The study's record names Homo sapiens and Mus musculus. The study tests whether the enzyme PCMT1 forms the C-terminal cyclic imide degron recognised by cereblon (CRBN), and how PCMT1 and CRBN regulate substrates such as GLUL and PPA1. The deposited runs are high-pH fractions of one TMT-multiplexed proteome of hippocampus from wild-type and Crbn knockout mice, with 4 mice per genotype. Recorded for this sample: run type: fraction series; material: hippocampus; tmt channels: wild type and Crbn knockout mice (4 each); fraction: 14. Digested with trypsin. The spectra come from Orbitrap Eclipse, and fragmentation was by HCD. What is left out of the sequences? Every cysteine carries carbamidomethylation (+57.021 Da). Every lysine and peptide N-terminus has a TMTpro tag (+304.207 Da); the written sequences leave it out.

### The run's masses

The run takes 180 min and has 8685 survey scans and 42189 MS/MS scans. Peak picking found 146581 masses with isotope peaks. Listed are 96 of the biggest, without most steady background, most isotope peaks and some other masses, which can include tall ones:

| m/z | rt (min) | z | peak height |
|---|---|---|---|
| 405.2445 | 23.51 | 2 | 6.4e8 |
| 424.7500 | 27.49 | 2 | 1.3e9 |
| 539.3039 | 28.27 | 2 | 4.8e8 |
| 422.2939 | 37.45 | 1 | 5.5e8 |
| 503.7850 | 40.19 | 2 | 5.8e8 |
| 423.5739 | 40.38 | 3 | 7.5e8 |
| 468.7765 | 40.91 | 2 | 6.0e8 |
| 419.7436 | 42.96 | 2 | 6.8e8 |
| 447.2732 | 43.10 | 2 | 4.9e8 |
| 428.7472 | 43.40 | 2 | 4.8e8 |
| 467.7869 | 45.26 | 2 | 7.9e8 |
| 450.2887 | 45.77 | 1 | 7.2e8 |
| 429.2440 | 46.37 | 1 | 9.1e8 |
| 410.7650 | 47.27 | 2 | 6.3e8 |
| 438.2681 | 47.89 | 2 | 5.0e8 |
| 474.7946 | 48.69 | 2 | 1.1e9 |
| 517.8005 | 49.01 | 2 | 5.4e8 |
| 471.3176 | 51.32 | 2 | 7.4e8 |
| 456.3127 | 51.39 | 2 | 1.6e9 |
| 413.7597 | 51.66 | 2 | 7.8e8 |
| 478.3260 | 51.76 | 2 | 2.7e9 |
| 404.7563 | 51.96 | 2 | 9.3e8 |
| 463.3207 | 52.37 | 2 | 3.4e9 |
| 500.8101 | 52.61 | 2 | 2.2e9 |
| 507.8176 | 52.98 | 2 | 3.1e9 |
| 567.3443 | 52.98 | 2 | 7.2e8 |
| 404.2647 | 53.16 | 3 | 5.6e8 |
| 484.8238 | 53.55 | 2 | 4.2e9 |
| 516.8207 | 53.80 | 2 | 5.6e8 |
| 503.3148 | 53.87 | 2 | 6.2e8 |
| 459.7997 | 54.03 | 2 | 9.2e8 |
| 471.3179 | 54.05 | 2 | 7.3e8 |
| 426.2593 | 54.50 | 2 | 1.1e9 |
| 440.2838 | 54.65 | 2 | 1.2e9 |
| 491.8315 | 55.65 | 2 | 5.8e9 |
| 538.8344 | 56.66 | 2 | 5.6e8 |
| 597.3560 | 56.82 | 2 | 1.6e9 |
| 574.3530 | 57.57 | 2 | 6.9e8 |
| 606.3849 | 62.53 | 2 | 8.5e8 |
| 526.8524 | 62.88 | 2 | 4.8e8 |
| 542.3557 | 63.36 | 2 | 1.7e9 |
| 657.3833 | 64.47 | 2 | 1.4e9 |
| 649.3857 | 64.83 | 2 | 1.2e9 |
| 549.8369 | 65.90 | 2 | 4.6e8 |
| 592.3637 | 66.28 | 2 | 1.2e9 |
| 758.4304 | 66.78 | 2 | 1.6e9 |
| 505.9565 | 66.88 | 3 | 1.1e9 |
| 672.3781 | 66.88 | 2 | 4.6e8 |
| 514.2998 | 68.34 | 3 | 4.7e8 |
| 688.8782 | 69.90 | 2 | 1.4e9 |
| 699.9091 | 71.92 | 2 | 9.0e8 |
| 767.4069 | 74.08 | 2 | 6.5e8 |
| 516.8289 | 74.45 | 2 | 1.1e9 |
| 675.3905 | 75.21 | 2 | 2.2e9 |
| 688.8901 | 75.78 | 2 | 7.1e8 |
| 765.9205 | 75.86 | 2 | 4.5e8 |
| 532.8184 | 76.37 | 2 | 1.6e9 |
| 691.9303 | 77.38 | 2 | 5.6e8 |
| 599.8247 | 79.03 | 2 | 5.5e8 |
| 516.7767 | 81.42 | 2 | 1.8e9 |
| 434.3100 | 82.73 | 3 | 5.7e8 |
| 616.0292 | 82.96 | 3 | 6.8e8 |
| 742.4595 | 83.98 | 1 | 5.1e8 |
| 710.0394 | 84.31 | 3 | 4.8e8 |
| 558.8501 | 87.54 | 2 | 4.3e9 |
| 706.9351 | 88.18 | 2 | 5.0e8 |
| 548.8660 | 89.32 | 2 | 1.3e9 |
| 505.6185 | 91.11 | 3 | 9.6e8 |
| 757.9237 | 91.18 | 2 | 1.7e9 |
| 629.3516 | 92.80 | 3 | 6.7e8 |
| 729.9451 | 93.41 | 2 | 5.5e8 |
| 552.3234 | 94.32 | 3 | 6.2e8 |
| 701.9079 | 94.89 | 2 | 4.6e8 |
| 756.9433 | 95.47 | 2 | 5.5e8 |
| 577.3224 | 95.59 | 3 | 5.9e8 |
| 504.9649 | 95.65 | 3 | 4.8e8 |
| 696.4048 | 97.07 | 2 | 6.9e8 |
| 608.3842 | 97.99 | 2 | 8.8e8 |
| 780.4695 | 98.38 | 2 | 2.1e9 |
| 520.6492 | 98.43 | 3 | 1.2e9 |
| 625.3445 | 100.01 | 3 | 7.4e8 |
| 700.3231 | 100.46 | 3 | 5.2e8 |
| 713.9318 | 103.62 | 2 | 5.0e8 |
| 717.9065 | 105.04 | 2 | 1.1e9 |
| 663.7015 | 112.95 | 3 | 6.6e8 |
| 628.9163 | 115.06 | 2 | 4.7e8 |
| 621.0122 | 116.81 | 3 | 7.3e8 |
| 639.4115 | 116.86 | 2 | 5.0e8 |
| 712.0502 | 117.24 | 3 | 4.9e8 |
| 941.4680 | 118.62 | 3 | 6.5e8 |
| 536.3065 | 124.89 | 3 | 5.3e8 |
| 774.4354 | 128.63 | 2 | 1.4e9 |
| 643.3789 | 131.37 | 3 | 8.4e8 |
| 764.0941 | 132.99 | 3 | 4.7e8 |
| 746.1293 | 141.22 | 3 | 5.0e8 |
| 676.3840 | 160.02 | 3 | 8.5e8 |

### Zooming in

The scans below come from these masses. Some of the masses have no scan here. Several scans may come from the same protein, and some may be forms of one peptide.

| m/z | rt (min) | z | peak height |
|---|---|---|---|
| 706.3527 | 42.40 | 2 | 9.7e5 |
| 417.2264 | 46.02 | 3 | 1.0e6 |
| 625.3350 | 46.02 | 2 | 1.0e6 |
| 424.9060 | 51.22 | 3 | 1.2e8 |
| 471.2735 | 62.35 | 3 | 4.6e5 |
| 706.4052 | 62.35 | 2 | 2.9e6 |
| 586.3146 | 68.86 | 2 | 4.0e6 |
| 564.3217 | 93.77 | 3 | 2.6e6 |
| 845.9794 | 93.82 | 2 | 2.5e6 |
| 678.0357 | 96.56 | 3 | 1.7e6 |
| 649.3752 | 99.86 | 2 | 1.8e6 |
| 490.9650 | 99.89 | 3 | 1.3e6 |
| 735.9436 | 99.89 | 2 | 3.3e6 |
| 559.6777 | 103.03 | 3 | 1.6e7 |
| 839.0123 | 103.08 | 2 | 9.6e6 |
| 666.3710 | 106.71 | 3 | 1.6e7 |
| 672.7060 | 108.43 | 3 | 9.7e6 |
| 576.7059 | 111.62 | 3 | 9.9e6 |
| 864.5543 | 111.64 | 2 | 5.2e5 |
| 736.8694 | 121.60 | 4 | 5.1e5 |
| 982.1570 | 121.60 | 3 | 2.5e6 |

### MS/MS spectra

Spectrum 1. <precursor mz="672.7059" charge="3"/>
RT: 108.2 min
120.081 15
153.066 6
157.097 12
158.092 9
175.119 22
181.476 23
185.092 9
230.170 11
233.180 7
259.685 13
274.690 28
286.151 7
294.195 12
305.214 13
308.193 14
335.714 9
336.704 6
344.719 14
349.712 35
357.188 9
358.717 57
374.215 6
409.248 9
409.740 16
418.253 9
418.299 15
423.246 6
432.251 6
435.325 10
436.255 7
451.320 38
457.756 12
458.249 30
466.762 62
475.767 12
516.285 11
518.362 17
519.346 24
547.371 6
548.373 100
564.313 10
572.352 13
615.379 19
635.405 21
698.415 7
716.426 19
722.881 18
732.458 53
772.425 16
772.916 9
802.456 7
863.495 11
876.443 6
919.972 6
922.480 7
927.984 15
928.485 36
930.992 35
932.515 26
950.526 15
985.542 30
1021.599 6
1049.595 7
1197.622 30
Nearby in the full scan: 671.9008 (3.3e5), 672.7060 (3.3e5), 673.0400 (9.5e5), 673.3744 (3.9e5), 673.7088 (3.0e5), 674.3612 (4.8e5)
Top hit: MAGVRPDNVAEVVAGAR - 99%
Protein: Kelch repeat and BTB domain-containing protein 11 (Kbtbd11, Q8BNW9)
Ions assigned:
120.081 15 (unknown)
153.066 6 (unknown)
157.097 12 (unknown)
158.092 9 (y1-NH3)
175.119 22 (y1)
181.476 23 (unknown)
185.092 9 (unknown)
230.170 11 (unknown)
233.180 7 (unknown)
259.685 13 (unknown)
274.690 28 (unknown)
286.151 7 (y3-NH3)
294.195 12 (unknown)
305.214 13 (intact tag)
308.193 14 (unknown)
335.714 9 (unknown)
336.704 6 (unknown)
344.719 14 (unknown)
349.712 35 (unknown)
357.188 9 (y4-NH3)
358.717 57 (unknown)
374.215 6 (y4)
409.248 9 (unknown)
409.740 16 (unknown)
418.253 9 (unknown)
418.299 15 (unknown)
423.246 6 (unknown)
432.251 6 (unknown)
435.325 10 (unknown)
436.255 7 (b1)
451.320 38 (unknown)
457.756 12 (unknown)
458.249 30 (unknown)
466.762 62 (unknown)
475.767 12 (unknown)
516.285 11 (b7 2+)
518.362 17 (unknown)
519.346 24 (unknown)
547.371 6 (unknown)
548.373 100 (unknown)
564.313 10 (b3)
572.352 13 (y6)
615.379 19 (unknown)
635.405 21 (unknown)
698.415 7 (unknown)
716.426 19 (unknown)
722.881 18 (b11 2+)
732.458 53 (unknown)
772.425 16 (y8)
772.916 9 (unknown)
802.456 7 (b5-NH3)
863.495 11 (unknown)
876.443 6 (unknown)
919.972 6 (unknown)
922.480 7 (unknown)
927.984 15 (unknown)
928.485 36 (unknown)
930.992 35 (unknown)
932.515 26 (unknown)
950.526 15 (unknown)
985.542 30 (y10)
1021.599 6 (unknown)
1049.595 7 (unknown)
1197.622 30 (y12)

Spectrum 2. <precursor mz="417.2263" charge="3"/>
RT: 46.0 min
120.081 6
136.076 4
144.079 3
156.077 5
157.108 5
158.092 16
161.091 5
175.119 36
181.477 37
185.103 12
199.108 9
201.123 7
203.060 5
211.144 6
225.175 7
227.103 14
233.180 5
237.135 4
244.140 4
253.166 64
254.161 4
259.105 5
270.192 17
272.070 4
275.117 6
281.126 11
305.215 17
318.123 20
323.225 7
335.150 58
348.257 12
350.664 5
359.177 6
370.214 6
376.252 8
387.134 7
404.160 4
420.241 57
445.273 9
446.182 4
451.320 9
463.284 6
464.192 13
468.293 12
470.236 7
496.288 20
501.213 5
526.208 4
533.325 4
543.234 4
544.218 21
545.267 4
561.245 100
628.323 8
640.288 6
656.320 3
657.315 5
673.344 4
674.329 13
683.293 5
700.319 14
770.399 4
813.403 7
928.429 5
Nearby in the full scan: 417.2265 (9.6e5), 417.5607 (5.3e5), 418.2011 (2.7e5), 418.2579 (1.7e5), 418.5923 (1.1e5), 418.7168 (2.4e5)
Top hit: DIRPECR - 99%
Protein: Nuclear factor 1 C-type (Nfic, P70255)
Ions assigned:
120.081 6 (unknown)
136.076 4 (unknown)
144.079 3 (unknown)
156.077 5 (unknown)
157.108 5 (y1-H2O)
158.092 16 (y1-NH3)
161.091 5 (unknown)
175.119 36 (y1)
181.477 37 (unknown)
185.103 12 (unknown)
199.108 9 (internal PE-CO)
201.123 7 (unknown)
203.060 5 (unknown)
211.144 6 (unknown)
225.175 7 (unknown)
227.103 14 (internal PE)
233.180 5 (unknown)
237.135 4 (unknown)
244.140 4 (unknown)
253.166 64 (unknown)
254.161 4 (internal RP)
259.105 5 (unknown)
270.192 17 (internal IR)
272.070 4 (unknown)
275.117 6 (unknown)
281.126 11 (y4 2+)
305.215 17 (intact tag)
318.123 20 (y2-NH3)
323.225 7 (unknown)
335.150 58 (y2)
348.257 12 (unknown)
350.664 5 (y5-NH3 2+)
359.177 6 (y5 2+)
370.214 6 (unknown)
376.252 8 (unknown)
387.134 7 (internal PEC)
404.160 4 (unknown)
420.241 57 (b1)
445.273 9 (unknown)
446.182 4 (y3-H2O)
451.320 9 (unknown)
463.284 6 (unknown)
464.192 13 (y3)
468.293 12 (unknown)
470.236 7 (unknown)
496.288 20 (internal IRPE)
501.213 5 (unknown)
526.208 4 (unknown)
533.325 4 (b2)
543.234 4 (y4-H2O)
544.218 21 (y4-NH3)
545.267 4 (unknown)
561.245 100 (y4)
628.323 8 (unknown)
640.288 6 (unknown)
656.320 3 (unknown)
657.315 5 (unknown)
673.344 4 (unknown)
674.329 13 (unknown)
683.293 5 (unknown)
700.319 14 (y5-NH3)
770.399 4 (unknown)
813.403 7 (y6-NH3)
928.429 5 (unknown)

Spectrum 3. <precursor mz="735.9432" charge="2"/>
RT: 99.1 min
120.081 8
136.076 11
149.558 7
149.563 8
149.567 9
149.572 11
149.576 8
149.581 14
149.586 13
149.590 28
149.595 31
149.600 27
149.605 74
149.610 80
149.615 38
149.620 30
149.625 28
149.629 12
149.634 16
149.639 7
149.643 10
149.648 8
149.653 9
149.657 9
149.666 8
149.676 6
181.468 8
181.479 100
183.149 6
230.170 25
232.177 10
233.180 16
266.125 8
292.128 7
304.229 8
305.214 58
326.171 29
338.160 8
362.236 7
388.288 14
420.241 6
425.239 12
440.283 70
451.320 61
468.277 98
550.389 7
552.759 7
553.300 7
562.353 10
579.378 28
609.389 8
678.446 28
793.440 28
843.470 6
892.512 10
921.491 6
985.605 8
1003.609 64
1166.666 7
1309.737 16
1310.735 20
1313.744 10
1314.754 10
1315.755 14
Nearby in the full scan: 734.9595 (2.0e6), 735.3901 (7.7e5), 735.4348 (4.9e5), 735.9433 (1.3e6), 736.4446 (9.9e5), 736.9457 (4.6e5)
Top hit: YPLDVQK - 90%
Protein: Probable RNA polymerase II nuclear localization protein SLC7A6OS (Slc7a6os, Q7TPE5)
Ions assigned:
120.081 8 (unknown)
136.076 11 (immonium Y)
149.558 7 (unknown)
149.563 8 (unknown)
149.567 9 (unknown)
149.572 11 (unknown)
149.576 8 (unknown)
149.581 14 (unknown)
149.586 13 (unknown)
149.590 28 (unknown)
149.595 31 (unknown)
149.600 27 (unknown)
149.605 74 (unknown)
149.610 80 (unknown)
149.615 38 (unknown)
149.620 30 (unknown)
149.625 28 (unknown)
149.629 12 (unknown)
149.634 16 (unknown)
149.639 7 (unknown)
149.643 10 (unknown)
149.648 8 (unknown)
149.653 9 (unknown)
149.657 9 (unknown)
149.666 8 (unknown)
149.676 6 (unknown)
181.468 8 (unknown)
181.479 100 (unknown)
183.149 6 (unknown)
230.170 25 (unknown)
232.177 10 (unknown)
233.180 16 (unknown)
266.125 8 (unknown)
292.128 7 (unknown)
304.229 8 (unknown)
305.214 58 (intact tag)
326.171 29 (internal PLD)
338.160 8 (unknown)
362.236 7 (unknown)
388.288 14 (unknown)
420.241 6 (unknown)
425.239 12 (internal PLDV)
440.283 70 (a1)
451.320 61 (y1)
468.277 98 (b1)
550.389 7 (unknown)
552.759 7 (unknown)
553.300 7 (internal PLDVQ)
562.353 10 (y2-NH3)
579.378 28 (y2)
609.389 8 (unknown)
678.446 28 (y3)
793.440 28 (b4)
843.470 6 (unknown)
892.512 10 (b5)
921.491 6 (unknown)
985.605 8 (y6-H2O)
1003.609 64 (y6)
1166.666 7 (unknown)
1309.737 16 (unknown)
1310.735 20 (unknown)
1313.744 10 (unknown)
1314.754 10 (unknown)
1315.755 14 (unknown)

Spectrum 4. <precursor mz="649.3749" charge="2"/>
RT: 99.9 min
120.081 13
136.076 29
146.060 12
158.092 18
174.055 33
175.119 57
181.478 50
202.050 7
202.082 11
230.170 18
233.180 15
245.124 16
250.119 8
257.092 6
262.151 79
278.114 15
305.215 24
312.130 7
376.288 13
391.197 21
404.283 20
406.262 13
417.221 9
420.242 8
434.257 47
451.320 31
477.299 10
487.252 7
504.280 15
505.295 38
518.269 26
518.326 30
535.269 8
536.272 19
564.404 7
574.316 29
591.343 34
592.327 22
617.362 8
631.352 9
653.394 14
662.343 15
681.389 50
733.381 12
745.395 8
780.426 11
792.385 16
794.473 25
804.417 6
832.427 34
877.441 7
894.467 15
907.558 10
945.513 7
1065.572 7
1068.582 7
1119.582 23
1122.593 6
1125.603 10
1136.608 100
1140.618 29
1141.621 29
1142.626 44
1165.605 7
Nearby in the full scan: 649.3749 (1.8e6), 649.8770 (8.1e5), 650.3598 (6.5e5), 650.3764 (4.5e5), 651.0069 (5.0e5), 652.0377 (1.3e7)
Top hit: VNYILESR - 99%
Protein: Target of rapamycin complex 2 subunit MAPKAP1 (Mapkap1, Q8BKH7)
Ions assigned:
120.081 13 (unknown)
136.076 29 (immonium Y)
146.060 12 (unknown)
158.092 18 (y1-NH3)
174.055 33 (unknown)
175.119 57 (y1)
181.478 50 (unknown)
202.050 7 (unknown)
202.082 11 (unknown)
230.170 18 (unknown)
233.180 15 (unknown)
245.124 16 (y2-NH3)
250.119 8 (unknown)
257.092 6 (unknown)
262.151 79 (y2)
278.114 15 (unknown)
305.215 24 (intact tag)
312.130 7 (unknown)
376.288 13 (a1)
391.197 21 (y3)
404.283 20 (b1)
406.262 13 (unknown)
417.221 9 (unknown)
420.242 8 (unknown)
434.257 47 (unknown)
451.320 31 (unknown)
477.299 10 (unknown)
487.252 7 (y4-NH3)
504.280 15 (y4)
505.295 38 (unknown)
518.269 26 (unknown)
518.326 30 (b2)
535.269 8 (unknown)
536.272 19 (unknown)
564.404 7 (unknown)
574.316 29 (unknown)
591.343 34 (unknown)
592.327 22 (unknown)
617.362 8 (y5)
631.352 9 (unknown)
653.394 14 (a3)
662.343 15 (unknown)
681.389 50 (b3)
733.381 12 (unknown)
745.395 8 (unknown)
780.426 11 (y6)
792.385 16 (unknown)
794.473 25 (b4)
804.417 6 (unknown)
832.427 34 (unknown)
877.441 7 (y7-NH3)
894.467 15 (y7)
907.558 10 (b5)
945.513 7 (unknown)
1065.572 7 (unknown)
1068.582 7 (unknown)
1119.582 23 (unknown)
1122.593 6 (unknown)
1125.603 10 (unknown)
1136.608 100 (unknown)
1140.618 29 (unknown)
1141.621 29 (unknown)
1142.626 44 (unknown)
1165.605 7 (unknown)

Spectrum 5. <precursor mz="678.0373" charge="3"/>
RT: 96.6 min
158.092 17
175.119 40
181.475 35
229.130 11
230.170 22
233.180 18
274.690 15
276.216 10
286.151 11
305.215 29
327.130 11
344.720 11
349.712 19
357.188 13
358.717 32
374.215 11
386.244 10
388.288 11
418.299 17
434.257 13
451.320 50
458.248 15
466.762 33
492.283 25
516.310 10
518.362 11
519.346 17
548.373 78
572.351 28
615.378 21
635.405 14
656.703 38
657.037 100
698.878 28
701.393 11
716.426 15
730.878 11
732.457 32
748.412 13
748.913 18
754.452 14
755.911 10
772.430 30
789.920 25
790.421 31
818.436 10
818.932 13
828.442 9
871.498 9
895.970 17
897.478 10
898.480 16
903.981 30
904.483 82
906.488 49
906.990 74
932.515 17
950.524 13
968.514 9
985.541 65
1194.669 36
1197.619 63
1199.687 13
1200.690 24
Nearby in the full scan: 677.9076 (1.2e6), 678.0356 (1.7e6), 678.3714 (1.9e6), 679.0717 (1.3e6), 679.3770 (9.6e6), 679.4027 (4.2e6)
Compared with scan 1, the neutral mass is about 15.99 Da heavier. The peaks in common include scan 1's y1, y4, y6, y8, y10 and y12. Moved by the same mass, divided by the ion's charge: scan 1's b11 2+ to 730.88.
Top hit: M[Oxidation]AGVRPDNVAEVVAGAR - 99%
Protein: Kelch repeat and BTB domain-containing protein 11 (Kbtbd11, Q8BNW9)
Ions assigned:
158.092 17 (y1-NH3)
175.119 40 (y1)
181.475 35 (unknown)
229.130 11 (y2-NH3)
230.170 22 (unknown)
233.180 18 (unknown)
274.690 15 (unknown)
276.216 10 (unknown)
286.151 11 (y3-NH3)
305.215 29 (intact tag)
327.130 11 (internal PDN)
344.720 11 (unknown)
349.712 19 (unknown)
357.188 13 (y4-NH3)
358.717 32 (unknown)
374.215 11 (y4)
386.244 10 (unknown)
388.288 11 (unknown)
418.299 17 (unknown)
434.257 13 (unknown)
451.320 50 (unknown)
458.248 15 (unknown)
466.762 33 (unknown)
492.283 25 (unknown)
516.310 10 (b3-CH4SO)
518.362 11 (unknown)
519.346 17 (unknown)
548.373 78 (unknown)
572.351 28 (y6)
615.378 21 (b4-CH4SO)
635.405 14 (unknown)
656.703 38 (p-CH4SO 3+)
657.037 100 (unknown)
698.878 28 (unknown)
701.393 11 (y7)
716.426 15 (unknown)
730.878 11 (b11 2+)
732.457 32 (unknown)
748.412 13 (unknown)
748.913 18 (unknown)
754.452 14 (unknown)
755.911 10 (unknown)
772.430 30 (y8)
789.920 25 (unknown)
790.421 31 (unknown)
818.436 10 (unknown)
818.932 13 (unknown)
828.442 9 (unknown)
871.498 9 (y9)
895.970 17 (unknown)
897.478 10 (unknown)
898.480 16 (unknown)
903.981 30 (unknown)
904.483 82 (unknown)
906.488 49 (unknown)
906.990 74 (unknown)
932.515 17 (unknown)
950.524 13 (unknown)
968.514 9 (y10-NH3)
985.541 65 (y10)
1194.669 36 (unknown)
1197.619 63 (y12)
1199.687 13 (unknown)
1200.690 24 (unknown)

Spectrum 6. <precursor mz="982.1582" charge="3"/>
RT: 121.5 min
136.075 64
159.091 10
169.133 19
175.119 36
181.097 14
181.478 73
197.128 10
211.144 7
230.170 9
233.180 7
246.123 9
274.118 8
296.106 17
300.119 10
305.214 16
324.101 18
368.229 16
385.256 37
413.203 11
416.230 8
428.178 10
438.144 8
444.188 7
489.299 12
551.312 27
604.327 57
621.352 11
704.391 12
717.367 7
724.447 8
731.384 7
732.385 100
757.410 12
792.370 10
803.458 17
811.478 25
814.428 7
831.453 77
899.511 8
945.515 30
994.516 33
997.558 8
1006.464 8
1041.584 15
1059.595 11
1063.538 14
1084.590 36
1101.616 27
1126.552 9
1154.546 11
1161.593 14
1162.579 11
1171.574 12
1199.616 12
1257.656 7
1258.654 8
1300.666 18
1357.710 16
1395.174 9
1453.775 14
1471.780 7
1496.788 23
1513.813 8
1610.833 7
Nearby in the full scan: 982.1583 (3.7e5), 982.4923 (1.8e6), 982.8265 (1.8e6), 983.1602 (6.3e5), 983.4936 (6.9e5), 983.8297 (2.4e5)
Top hit: PSDQVYCYNPVTDSWSTVRPLR - 99%
Protein: Kelch repeat and BTB domain-containing protein 11 (Kbtbd11, Q8BNW9)
Ions assigned:
136.075 64 (immonium Y)
159.091 10 (immonium W)
169.133 19 (internal PV-CO)
175.119 36 (y1)
181.097 14 (unknown)
181.478 73 (unknown)
197.128 10 (internal PV)
211.144 7 (internal PL)
230.170 9 (unknown)
233.180 7 (unknown)
246.123 9 (internal SW-CO)
274.118 8 (internal SW)
296.106 17 (internal YC-CO)
300.119 10 (unknown)
305.214 16 (intact tag)
324.101 18 (internal YC)
368.229 16 (y3-NH3)
385.256 37 (y3)
413.203 11 (internal PVTD)
416.230 8 (unknown)
428.178 10 (unknown)
438.144 8 (internal CYN)
444.188 7 (unknown)
489.299 12 (b2)
551.312 27 (y9 2+)
604.327 57 (b3)
621.352 11 (unknown)
704.391 12 (a4)
717.367 7 (unknown)
724.447 8 (y6-NH3)
731.384 7 (unknown)
732.385 100 (b4)
757.410 12 (y13 2+)
792.370 10 (unknown)
803.458 17 (a5)
811.478 25 (y7-NH3)
814.428 7 (y14 2+)
831.453 77 (b5)
899.511 8 (unknown)
945.515 30 (unknown)
994.516 33 (b6)
997.558 8 (y8-NH3)
1006.464 8 (unknown)
1041.584 15 (unknown)
1059.595 11 (unknown)
1063.538 14 (unknown)
1084.590 36 (y9-NH3)
1101.616 27 (y9)
1126.552 9 (a7)
1154.546 11 (b7)
1161.593 14 (unknown)
1162.579 11 (unknown)
1171.574 12 (unknown)
1199.616 12 (y10-NH3)
1257.656 7 (unknown)
1258.654 8 (unknown)
1300.666 18 (y11-NH3)
1357.710 16 (unknown)
1395.174 9 (unknown)
1453.775 14 (unknown)
1471.780 7 (unknown)
1496.788 23 (y13-NH3)
1513.813 8 (y13)
1610.833 7 (y14-NH3)

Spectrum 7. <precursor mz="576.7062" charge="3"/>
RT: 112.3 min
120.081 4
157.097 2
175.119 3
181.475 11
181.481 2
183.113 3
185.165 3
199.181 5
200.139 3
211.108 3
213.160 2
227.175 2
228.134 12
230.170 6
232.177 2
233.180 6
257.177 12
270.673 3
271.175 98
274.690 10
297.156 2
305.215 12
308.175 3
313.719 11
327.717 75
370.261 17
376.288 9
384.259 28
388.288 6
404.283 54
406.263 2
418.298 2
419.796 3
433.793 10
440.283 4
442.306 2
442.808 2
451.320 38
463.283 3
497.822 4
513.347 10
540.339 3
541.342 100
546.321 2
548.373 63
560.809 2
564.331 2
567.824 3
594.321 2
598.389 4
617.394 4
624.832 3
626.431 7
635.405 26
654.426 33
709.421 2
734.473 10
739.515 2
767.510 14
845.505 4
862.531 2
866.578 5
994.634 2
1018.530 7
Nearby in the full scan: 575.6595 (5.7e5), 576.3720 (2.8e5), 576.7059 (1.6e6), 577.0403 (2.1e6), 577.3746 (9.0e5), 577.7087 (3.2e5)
Top hit: VHLIVQVSPK - 99%
Protein: Neurotrimin (Ntm, Q99PJ0)
Ions assigned:
120.081 4 (unknown)
157.097 2 (unknown)
175.119 3 (unknown)
181.475 11 (unknown)
181.481 2 (unknown)
183.113 3 (unknown)
185.165 3 (internal IV-CO)
199.181 5 (internal LI-CO)
200.139 3 (internal VQ-CO)
211.108 3 (unknown)
213.160 2 (internal IV)
227.175 2 (internal LI)
228.134 12 (internal VQ)
230.170 6 (unknown)
232.177 2 (unknown)
233.180 6 (unknown)
257.177 12 (unknown)
270.673 3 (unknown)
271.175 98 (b2 2+)
274.690 10 (y2 2+)
297.156 2 (unknown)
305.215 12 (intact tag)
308.175 3 (unknown)
313.719 11 (unknown)
327.717 75 (b3 2+)
370.261 17 (unknown)
376.288 9 (a1)
384.259 28 (b4 2+)
388.288 6 (unknown)
404.283 54 (b1)
406.263 2 (unknown)
418.298 2 (unknown)
419.796 3 (unknown)
433.793 10 (b5 2+)
440.283 4 (internal IVQV)
442.306 2 (unknown)
442.808 2 (unknown)
451.320 38 (y1)
463.283 3 (unknown)
497.822 4 (b6 2+)
513.347 10 (a2)
540.339 3 (unknown)
541.342 100 (b2)
546.321 2 (unknown)
548.373 63 (y2)
560.809 2 (unknown)
564.331 2 (unknown)
567.824 3 (unknown)
594.321 2 (unknown)
598.389 4 (unknown)
617.394 4 (y3-H2O)
624.832 3 (unknown)
626.431 7 (a3)
635.405 26 (y3)
654.426 33 (b3)
709.421 2 (unknown)
734.473 10 (y4)
739.515 2 (a4)
767.510 14 (b4)
845.505 4 (y5-NH3)
862.531 2 (y5)
866.578 5 (b5)
994.634 2 (b6)
1018.530 7 (unknown)

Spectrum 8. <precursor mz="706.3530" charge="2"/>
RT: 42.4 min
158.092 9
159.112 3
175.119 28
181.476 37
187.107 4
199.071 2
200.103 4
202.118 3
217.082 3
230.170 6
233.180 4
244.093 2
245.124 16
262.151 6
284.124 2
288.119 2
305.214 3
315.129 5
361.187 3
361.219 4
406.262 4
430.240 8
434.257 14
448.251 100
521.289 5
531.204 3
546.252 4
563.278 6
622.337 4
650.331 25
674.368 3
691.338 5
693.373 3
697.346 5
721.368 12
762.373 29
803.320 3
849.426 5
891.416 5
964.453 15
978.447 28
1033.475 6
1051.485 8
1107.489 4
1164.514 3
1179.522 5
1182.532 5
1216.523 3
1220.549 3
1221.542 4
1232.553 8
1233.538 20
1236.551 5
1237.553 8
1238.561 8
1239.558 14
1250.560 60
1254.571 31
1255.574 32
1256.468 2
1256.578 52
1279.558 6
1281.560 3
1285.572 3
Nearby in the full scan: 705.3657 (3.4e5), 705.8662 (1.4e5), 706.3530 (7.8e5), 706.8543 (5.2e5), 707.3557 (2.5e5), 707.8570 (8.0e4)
Top hit: ESEAQDSVSR - 99%
Protein: Ribosomal protein S6 kinase delta-1 (Rps6kc1, Q8BLK9)
Ions assigned:
158.092 9 (y1-NH3)
159.112 3 (internal SV-CO)
175.119 28 (y1)
181.476 37 (unknown)
187.107 4 (internal SV)
199.071 2 (internal SE-H2O)
200.103 4 (internal AQ)
202.118 3 (unknown)
217.082 3 (internal SE)
230.170 6 (unknown)
233.180 4 (unknown)
244.093 2 (internal QD)
245.124 16 (y2-NH3)
262.151 6 (y2)
284.124 2 (unknown)
288.119 2 (internal SEA)
305.214 3 (intact tag)
315.129 5 (internal AQD)
361.187 3 (unknown)
361.219 4 (y3)
406.262 4 (a1)
430.240 8 (y4-H2O)
434.257 14 (b1)
448.251 100 (y4)
521.289 5 (b2)
531.204 3 (unknown)
546.252 4 (y5-NH3)
563.278 6 (y5)
622.337 4 (a3)
650.331 25 (b3)
674.368 3 (unknown)
691.338 5 (y6)
693.373 3 (a4)
697.346 5 (p-H2O 2+)
721.368 12 (b4)
762.373 29 (y7)
803.320 3 (unknown)
849.426 5 (b5)
891.416 5 (y8)
964.453 15 (b6)
978.447 28 (y9)
1033.475 6 (b7-H2O)
1051.485 8 (b7)
1107.489 4 (unknown)
1164.514 3 (unknown)
1179.522 5 (unknown)
1182.532 5 (unknown)
1216.523 3 (unknown)
1220.549 3 (b9-NH3)
1221.542 4 (b9-NH3 isotope)
1232.553 8 (unknown)
1233.538 20 (unknown)
1236.551 5 (unknown)
1237.553 8 (unknown)
1238.561 8 (unknown)
1239.558 14 (unknown)
1250.560 60 (unknown)
1254.571 31 (unknown)
1255.574 32 (unknown)
1256.468 2 (unknown)
1256.578 52 (unknown)
1279.558 6 (unknown)
1281.560 3 (unknown)
1285.572 3 (unknown)

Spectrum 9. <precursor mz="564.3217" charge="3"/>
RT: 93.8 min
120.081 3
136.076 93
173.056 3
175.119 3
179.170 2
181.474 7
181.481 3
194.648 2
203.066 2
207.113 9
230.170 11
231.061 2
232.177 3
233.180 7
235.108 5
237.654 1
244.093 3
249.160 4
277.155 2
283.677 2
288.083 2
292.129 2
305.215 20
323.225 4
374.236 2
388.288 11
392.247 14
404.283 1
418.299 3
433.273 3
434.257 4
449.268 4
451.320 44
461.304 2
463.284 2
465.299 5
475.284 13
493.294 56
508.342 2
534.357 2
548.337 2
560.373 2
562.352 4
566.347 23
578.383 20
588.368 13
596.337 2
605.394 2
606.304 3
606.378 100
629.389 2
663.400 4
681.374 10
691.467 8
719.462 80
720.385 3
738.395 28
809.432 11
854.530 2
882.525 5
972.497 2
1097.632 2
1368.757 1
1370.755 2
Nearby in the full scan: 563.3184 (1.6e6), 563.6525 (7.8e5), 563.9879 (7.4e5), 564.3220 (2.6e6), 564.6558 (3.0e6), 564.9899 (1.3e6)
Top hit: STILYAGN[Deamidated]DK - 99%
Protein: Neurotrimin (Ntm, Q99PJ0) (or a close relative)
Ions assigned:
120.081 3 (unknown)
136.076 93 (immonium Y)
173.056 3 (internal GN[Deamidated])
175.119 3 (unknown)
179.170 2 (unknown)
181.474 7 (unknown)
181.481 3 (unknown)
194.648 2 (unknown)
203.066 2 (internal N[Deamidated]D-CO)
207.113 9 (internal YA-CO)
230.170 11 (unknown)
231.061 2 (internal N[Deamidated]D)
232.177 3 (unknown)
233.180 7 (unknown)
235.108 5 (internal YA)
237.654 1 (unknown)
244.093 3 (internal AGN[Deamidated])
249.160 4 (internal LY-CO)
277.155 2 (internal LY)
283.677 2 (y2 2+)
288.083 2 (internal GN[Deamidated]D)
292.129 2 (internal YAG)
305.215 20 (intact tag)
323.225 4 (unknown)
374.236 2 (unknown)
388.288 11 (unknown)
392.247 14 (b1)
404.283 1 (unknown)
418.299 3 (unknown)
433.273 3 (unknown)
434.257 4 (unknown)
449.268 4 (unknown)
451.320 44 (y1)
461.304 2 (unknown)
463.284 2 (unknown)
465.299 5 (a2)
475.284 13 (b2-H2O)
493.294 56 (b2)
508.342 2 (unknown)
534.357 2 (unknown)
548.337 2 (y2-H2O)
560.373 2 (unknown)
562.352 4 (unknown)
566.347 23 (y2)
578.383 20 (a3)
588.368 13 (b3-H2O)
596.337 2 (unknown)
605.394 2 (unknown)
606.304 3 (unknown)
606.378 100 (b3)
629.389 2 (unknown)
663.400 4 (unknown)
681.374 10 (y3)
691.467 8 (a4)
719.462 80 (b4)
720.385 3 (y4-H2O)
738.395 28 (y4)
809.432 11 (y5)
854.530 2 (a5)
882.525 5 (b5)
972.497 2 (y6)
1097.632 2 (unknown)
1368.757 1 (unknown)
1370.755 2 (unknown)

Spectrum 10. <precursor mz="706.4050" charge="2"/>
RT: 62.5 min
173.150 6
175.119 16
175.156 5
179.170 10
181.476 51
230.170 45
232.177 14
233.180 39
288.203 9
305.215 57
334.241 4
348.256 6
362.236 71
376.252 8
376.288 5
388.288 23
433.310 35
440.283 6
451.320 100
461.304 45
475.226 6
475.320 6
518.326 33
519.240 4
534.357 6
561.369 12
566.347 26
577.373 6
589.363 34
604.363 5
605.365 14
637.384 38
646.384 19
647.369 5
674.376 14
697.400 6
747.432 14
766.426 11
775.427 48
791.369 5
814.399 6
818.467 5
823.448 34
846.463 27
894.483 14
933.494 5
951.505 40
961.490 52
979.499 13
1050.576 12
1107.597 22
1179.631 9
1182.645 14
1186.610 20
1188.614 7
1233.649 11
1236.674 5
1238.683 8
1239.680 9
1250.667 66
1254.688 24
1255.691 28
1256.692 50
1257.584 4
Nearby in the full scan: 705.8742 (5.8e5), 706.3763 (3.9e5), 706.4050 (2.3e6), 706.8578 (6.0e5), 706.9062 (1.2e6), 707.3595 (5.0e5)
Top hit: GVGAGEADK - 99%
Protein: Ribosomal protein S6 kinase delta-1 (Rps6kc1, Q8BLK9)
Ions assigned:
173.150 6 (unknown)
175.119 16 (unknown)
175.156 5 (unknown)
179.170 10 (unknown)
181.476 51 (unknown)
230.170 45 (unknown)
232.177 14 (unknown)
233.180 39 (unknown)
288.203 9 (unknown)
305.215 57 (intact tag)
334.241 4 (a1)
348.256 6 (unknown)
362.236 71 (b1)
376.252 8 (unknown)
376.288 5 (unknown)
388.288 23 (unknown)
433.310 35 (a2)
440.283 6 (unknown)
451.320 100 (y1)
461.304 45 (b2)
475.226 6 (unknown)
475.320 6 (unknown)
518.326 33 (b3)
519.240 4 (unknown)
534.357 6 (unknown)
561.369 12 (a4)
566.347 26 (y2)
577.373 6 (unknown)
589.363 34 (b4)
604.363 5 (unknown)
605.365 14 (unknown)
637.384 38 (y3)
646.384 19 (b5)
647.369 5 (unknown)
674.376 14 (unknown)
697.400 6 (p-H2O 2+)
747.432 14 (a6)
766.426 11 (y4)
775.427 48 (b6)
791.369 5 (unknown)
814.399 6 (unknown)
818.467 5 (a7)
823.448 34 (y5)
846.463 27 (b7)
894.483 14 (y6)
933.494 5 (y7-H2O)
951.505 40 (y7)
961.490 52 (b8)
979.499 13 (unknown)
1050.576 12 (y8)
1107.597 22 (unknown)
1179.631 9 (unknown)
1182.645 14 (unknown)
1186.610 20 (unknown)
1188.614 7 (unknown)
1233.649 11 (unknown)
1236.674 5 (unknown)
1238.683 8 (unknown)
1239.680 9 (unknown)
1250.667 66 (unknown)
1254.688 24 (unknown)
1255.691 28 (unknown)
1256.692 50 (unknown)
1257.584 4 (unknown)

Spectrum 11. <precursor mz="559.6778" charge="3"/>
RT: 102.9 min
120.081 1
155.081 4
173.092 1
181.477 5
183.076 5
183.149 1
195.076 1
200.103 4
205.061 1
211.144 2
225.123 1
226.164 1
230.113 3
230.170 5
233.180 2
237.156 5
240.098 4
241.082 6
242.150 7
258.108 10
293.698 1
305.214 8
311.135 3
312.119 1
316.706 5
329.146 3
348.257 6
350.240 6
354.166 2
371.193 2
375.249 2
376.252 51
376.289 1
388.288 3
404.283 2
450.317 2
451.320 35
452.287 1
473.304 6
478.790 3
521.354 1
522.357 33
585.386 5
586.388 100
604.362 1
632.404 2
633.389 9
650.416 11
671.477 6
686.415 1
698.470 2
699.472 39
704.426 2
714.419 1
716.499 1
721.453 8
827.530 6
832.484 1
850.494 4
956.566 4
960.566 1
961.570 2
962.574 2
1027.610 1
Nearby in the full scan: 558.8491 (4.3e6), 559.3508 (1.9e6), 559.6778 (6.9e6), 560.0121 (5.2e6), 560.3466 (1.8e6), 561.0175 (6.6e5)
Top hit: APLLQEAQAK - 99%
Protein: 5'-nucleotidase domain-containing protein 3 (Nt5dc3, Q3UHB1)
Ions assigned:
120.081 1 (unknown)
155.081 4 (unknown)
173.092 1 (unknown)
181.477 5 (unknown)
183.076 5 (unknown)
183.149 1 (internal PL-CO)
195.076 1 (unknown)
200.103 4 (internal AQ)
205.061 1 (unknown)
211.144 2 (internal PL)
225.123 1 (unknown)
226.164 1 (y1 2+)
230.113 3 (internal QE-CO)
230.170 5 (unknown)
233.180 2 (unknown)
237.156 5 (unknown)
240.098 4 (internal QE-H2O)
241.082 6 (unknown)
242.150 7 (internal LQ)
258.108 10 (internal QE)
293.698 1 (unknown)
305.214 8 (intact tag)
311.135 3 (internal QEA-H2O)
312.119 1 (unknown)
316.706 5 (unknown)
329.146 3 (internal QEA)
348.257 6 (a1)
350.240 6 (unknown)
354.166 2 (unknown)
371.193 2 (internal LQE)
375.249 2 (unknown)
376.252 51 (b1)
376.289 1 (unknown)
388.288 3 (unknown)
404.283 2 (unknown)
450.317 2 (unknown)
451.320 35 (y1)
452.287 1 (internal PLLQ)
473.304 6 (b2)
478.790 3 (unknown)
521.354 1 (unknown)
522.357 33 (y2)
585.386 5 (unknown)
586.388 100 (b3)
604.362 1 (unknown)
632.404 2 (y3-H2O)
633.389 9 (y3-NH3)
650.416 11 (y3)
671.477 6 (a4)
686.415 1 (unknown)
698.470 2 (unknown)
699.472 39 (b4)
704.426 2 (y4-NH3)
714.419 1 (unknown)
716.499 1 (unknown)
721.453 8 (y4)
827.530 6 (b5)
832.484 1 (y5-H2O)
850.494 4 (y5)
956.566 4 (b6)
960.566 1 (unknown)
961.570 2 (unknown)
962.574 2 (unknown)
1027.610 1 (b7)

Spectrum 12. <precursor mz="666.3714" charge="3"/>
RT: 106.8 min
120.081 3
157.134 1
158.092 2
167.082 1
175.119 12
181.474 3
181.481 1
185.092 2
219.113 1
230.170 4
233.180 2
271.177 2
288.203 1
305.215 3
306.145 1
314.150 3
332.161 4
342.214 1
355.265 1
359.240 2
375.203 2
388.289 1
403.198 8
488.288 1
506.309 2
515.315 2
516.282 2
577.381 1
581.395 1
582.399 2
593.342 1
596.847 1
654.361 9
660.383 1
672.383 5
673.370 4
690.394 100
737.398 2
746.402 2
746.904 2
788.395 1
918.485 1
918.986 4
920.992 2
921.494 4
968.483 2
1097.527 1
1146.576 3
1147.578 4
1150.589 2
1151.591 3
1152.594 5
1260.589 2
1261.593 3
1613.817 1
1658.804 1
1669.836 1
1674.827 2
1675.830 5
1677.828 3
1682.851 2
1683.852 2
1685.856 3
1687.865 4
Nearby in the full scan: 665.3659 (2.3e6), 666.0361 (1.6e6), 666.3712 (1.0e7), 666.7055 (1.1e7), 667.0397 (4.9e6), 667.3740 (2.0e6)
Top hit: KYEYDPSFAIR - 99%
Protein: 5'-nucleotidase domain-containing protein 3 (Nt5dc3, Q3UHB1)
Ions assigned:
120.081 3 (immonium F)
157.134 1 (unknown)
158.092 2 (y1-NH3)
167.082 1 (internal PS-H2O)
175.119 12 (y1)
181.474 3 (unknown)
181.481 1 (unknown)
185.092 2 (internal PS)
219.113 1 (internal FA)
230.170 4 (unknown)
233.180 2 (unknown)
271.177 2 (y2-NH3)
288.203 1 (y2)
305.215 3 (intact tag)
306.145 1 (internal SFA)
314.150 3 (internal PSF-H2O)
332.161 4 (internal PSF)
342.214 1 (y3-NH3)
355.265 1 (unknown)
359.240 2 (y3)
375.203 2 (unknown)
388.289 1 (unknown)
403.198 8 (internal PSFA)
488.288 1 (unknown)
506.309 2 (y4)
515.315 2 (b3 2+)
516.282 2 (internal PSFAI)
577.381 1 (unknown)
581.395 1 (unknown)
582.399 2 (unknown)
593.342 1 (y5)
596.847 1 (b4 2+)
654.361 9 (b5 2+)
660.383 1 (unknown)
672.383 5 (y6-H2O)
673.370 4 (y6-NH3)
690.394 100 (y6)
737.398 2 (b7-H2O 2+)
746.402 2 (b7 2+)
746.904 2 (b7 2+ isotope)
788.395 1 (y7-NH3)
918.485 1 (unknown)
918.986 4 (unknown)
920.992 2 (unknown)
921.494 4 (unknown)
968.483 2 (y8)
1097.527 1 (y9)
1146.576 3 (unknown)
1147.578 4 (unknown)
1150.589 2 (unknown)
1151.591 3 (unknown)
1152.594 5 (unknown)
1260.589 2 (y10)
1261.593 3 (y10 isotope)
1613.817 1 (unknown)
1658.804 1 (unknown)
1669.836 1 (unknown)
1674.827 2 (unknown)
1675.830 5 (unknown)
1677.828 3 (unknown)
1682.851 2 (unknown)
1683.852 2 (unknown)
1685.856 3 (unknown)
1687.865 4 (unknown)

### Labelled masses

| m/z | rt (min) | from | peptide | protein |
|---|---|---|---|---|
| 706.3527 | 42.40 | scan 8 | ESEAQDSVSR | Rps6kc1 |
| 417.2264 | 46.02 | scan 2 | DIRPECR | Nfic |
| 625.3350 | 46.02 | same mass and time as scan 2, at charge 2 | DIRPECR | Nfic |
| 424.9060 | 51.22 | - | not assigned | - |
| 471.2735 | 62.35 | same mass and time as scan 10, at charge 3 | GVGAGEADK | Rps6kc1 |
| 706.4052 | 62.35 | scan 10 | GVGAGEADK | Rps6kc1 |
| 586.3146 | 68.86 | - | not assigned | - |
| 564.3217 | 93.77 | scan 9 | STILYAGN[Deamidated]DK | Ntm (or a close relative) |
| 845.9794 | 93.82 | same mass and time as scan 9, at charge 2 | STILYAGN[Deamidated]DK | Ntm (or a close relative) |
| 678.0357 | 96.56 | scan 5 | M[Oxidation]AGVRPDNVAEVVAGAR | Kbtbd11 |
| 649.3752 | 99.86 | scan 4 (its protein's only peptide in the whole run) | VNYILESR | Mapkap1 (rests on one peptide) |
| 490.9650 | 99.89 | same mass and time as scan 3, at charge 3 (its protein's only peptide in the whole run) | YPLDVQK | Slc7a6os (rests on one peptide) |
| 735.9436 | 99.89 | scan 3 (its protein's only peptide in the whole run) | YPLDVQK | Slc7a6os (rests on one peptide) |
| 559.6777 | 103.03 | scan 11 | APLLQEAQAK | Nt5dc3 |
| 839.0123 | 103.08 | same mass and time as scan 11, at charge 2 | APLLQEAQAK | Nt5dc3 |
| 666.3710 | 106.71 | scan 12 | KYEYDPSFAIR | Nt5dc3 |
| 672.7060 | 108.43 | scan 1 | MAGVRPDNVAEVVAGAR | Kbtbd11 |
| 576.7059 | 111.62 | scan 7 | VHLIVQVSPK | Ntm |
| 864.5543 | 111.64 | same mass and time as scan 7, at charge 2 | VHLIVQVSPK | Ntm |
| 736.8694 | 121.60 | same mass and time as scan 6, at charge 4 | PSDQVYCYNPVTDSWSTVRPLR | Kbtbd11 |
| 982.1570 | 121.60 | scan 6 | PSDQVYCYNPVTDSWSTVRPLR | Kbtbd11 |

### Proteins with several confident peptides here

- Scans 1, 5 and 6: 2 peptides of Kelch repeat and BTB domain-containing protein 11 (Kbtbd11, Q8BNW9). These scans cover residues 202-218 and 384-405 of its 633 residues.
- Scans 7 and 9: 2 peptides of Neurotrimin (Ntm, Q99PJ0). These scans cover residues 72-81 and 128-137 of its 344 residues. 1 of the peptides could also come from a close relative.
- Scans 8 and 10: 2 peptides of Ribosomal protein S6 kinase delta-1 (Rps6kc1, Q8BLK9). These scans cover residues 647-656 and 862-870 of its 1056 residues.
- Scans 11 and 12: 2 peptides of 5'-nucleotidase domain-containing protein 3 (Nt5dc3, Q3UHB1). These scans cover residues 136-146 and 537-546 of its 546 residues.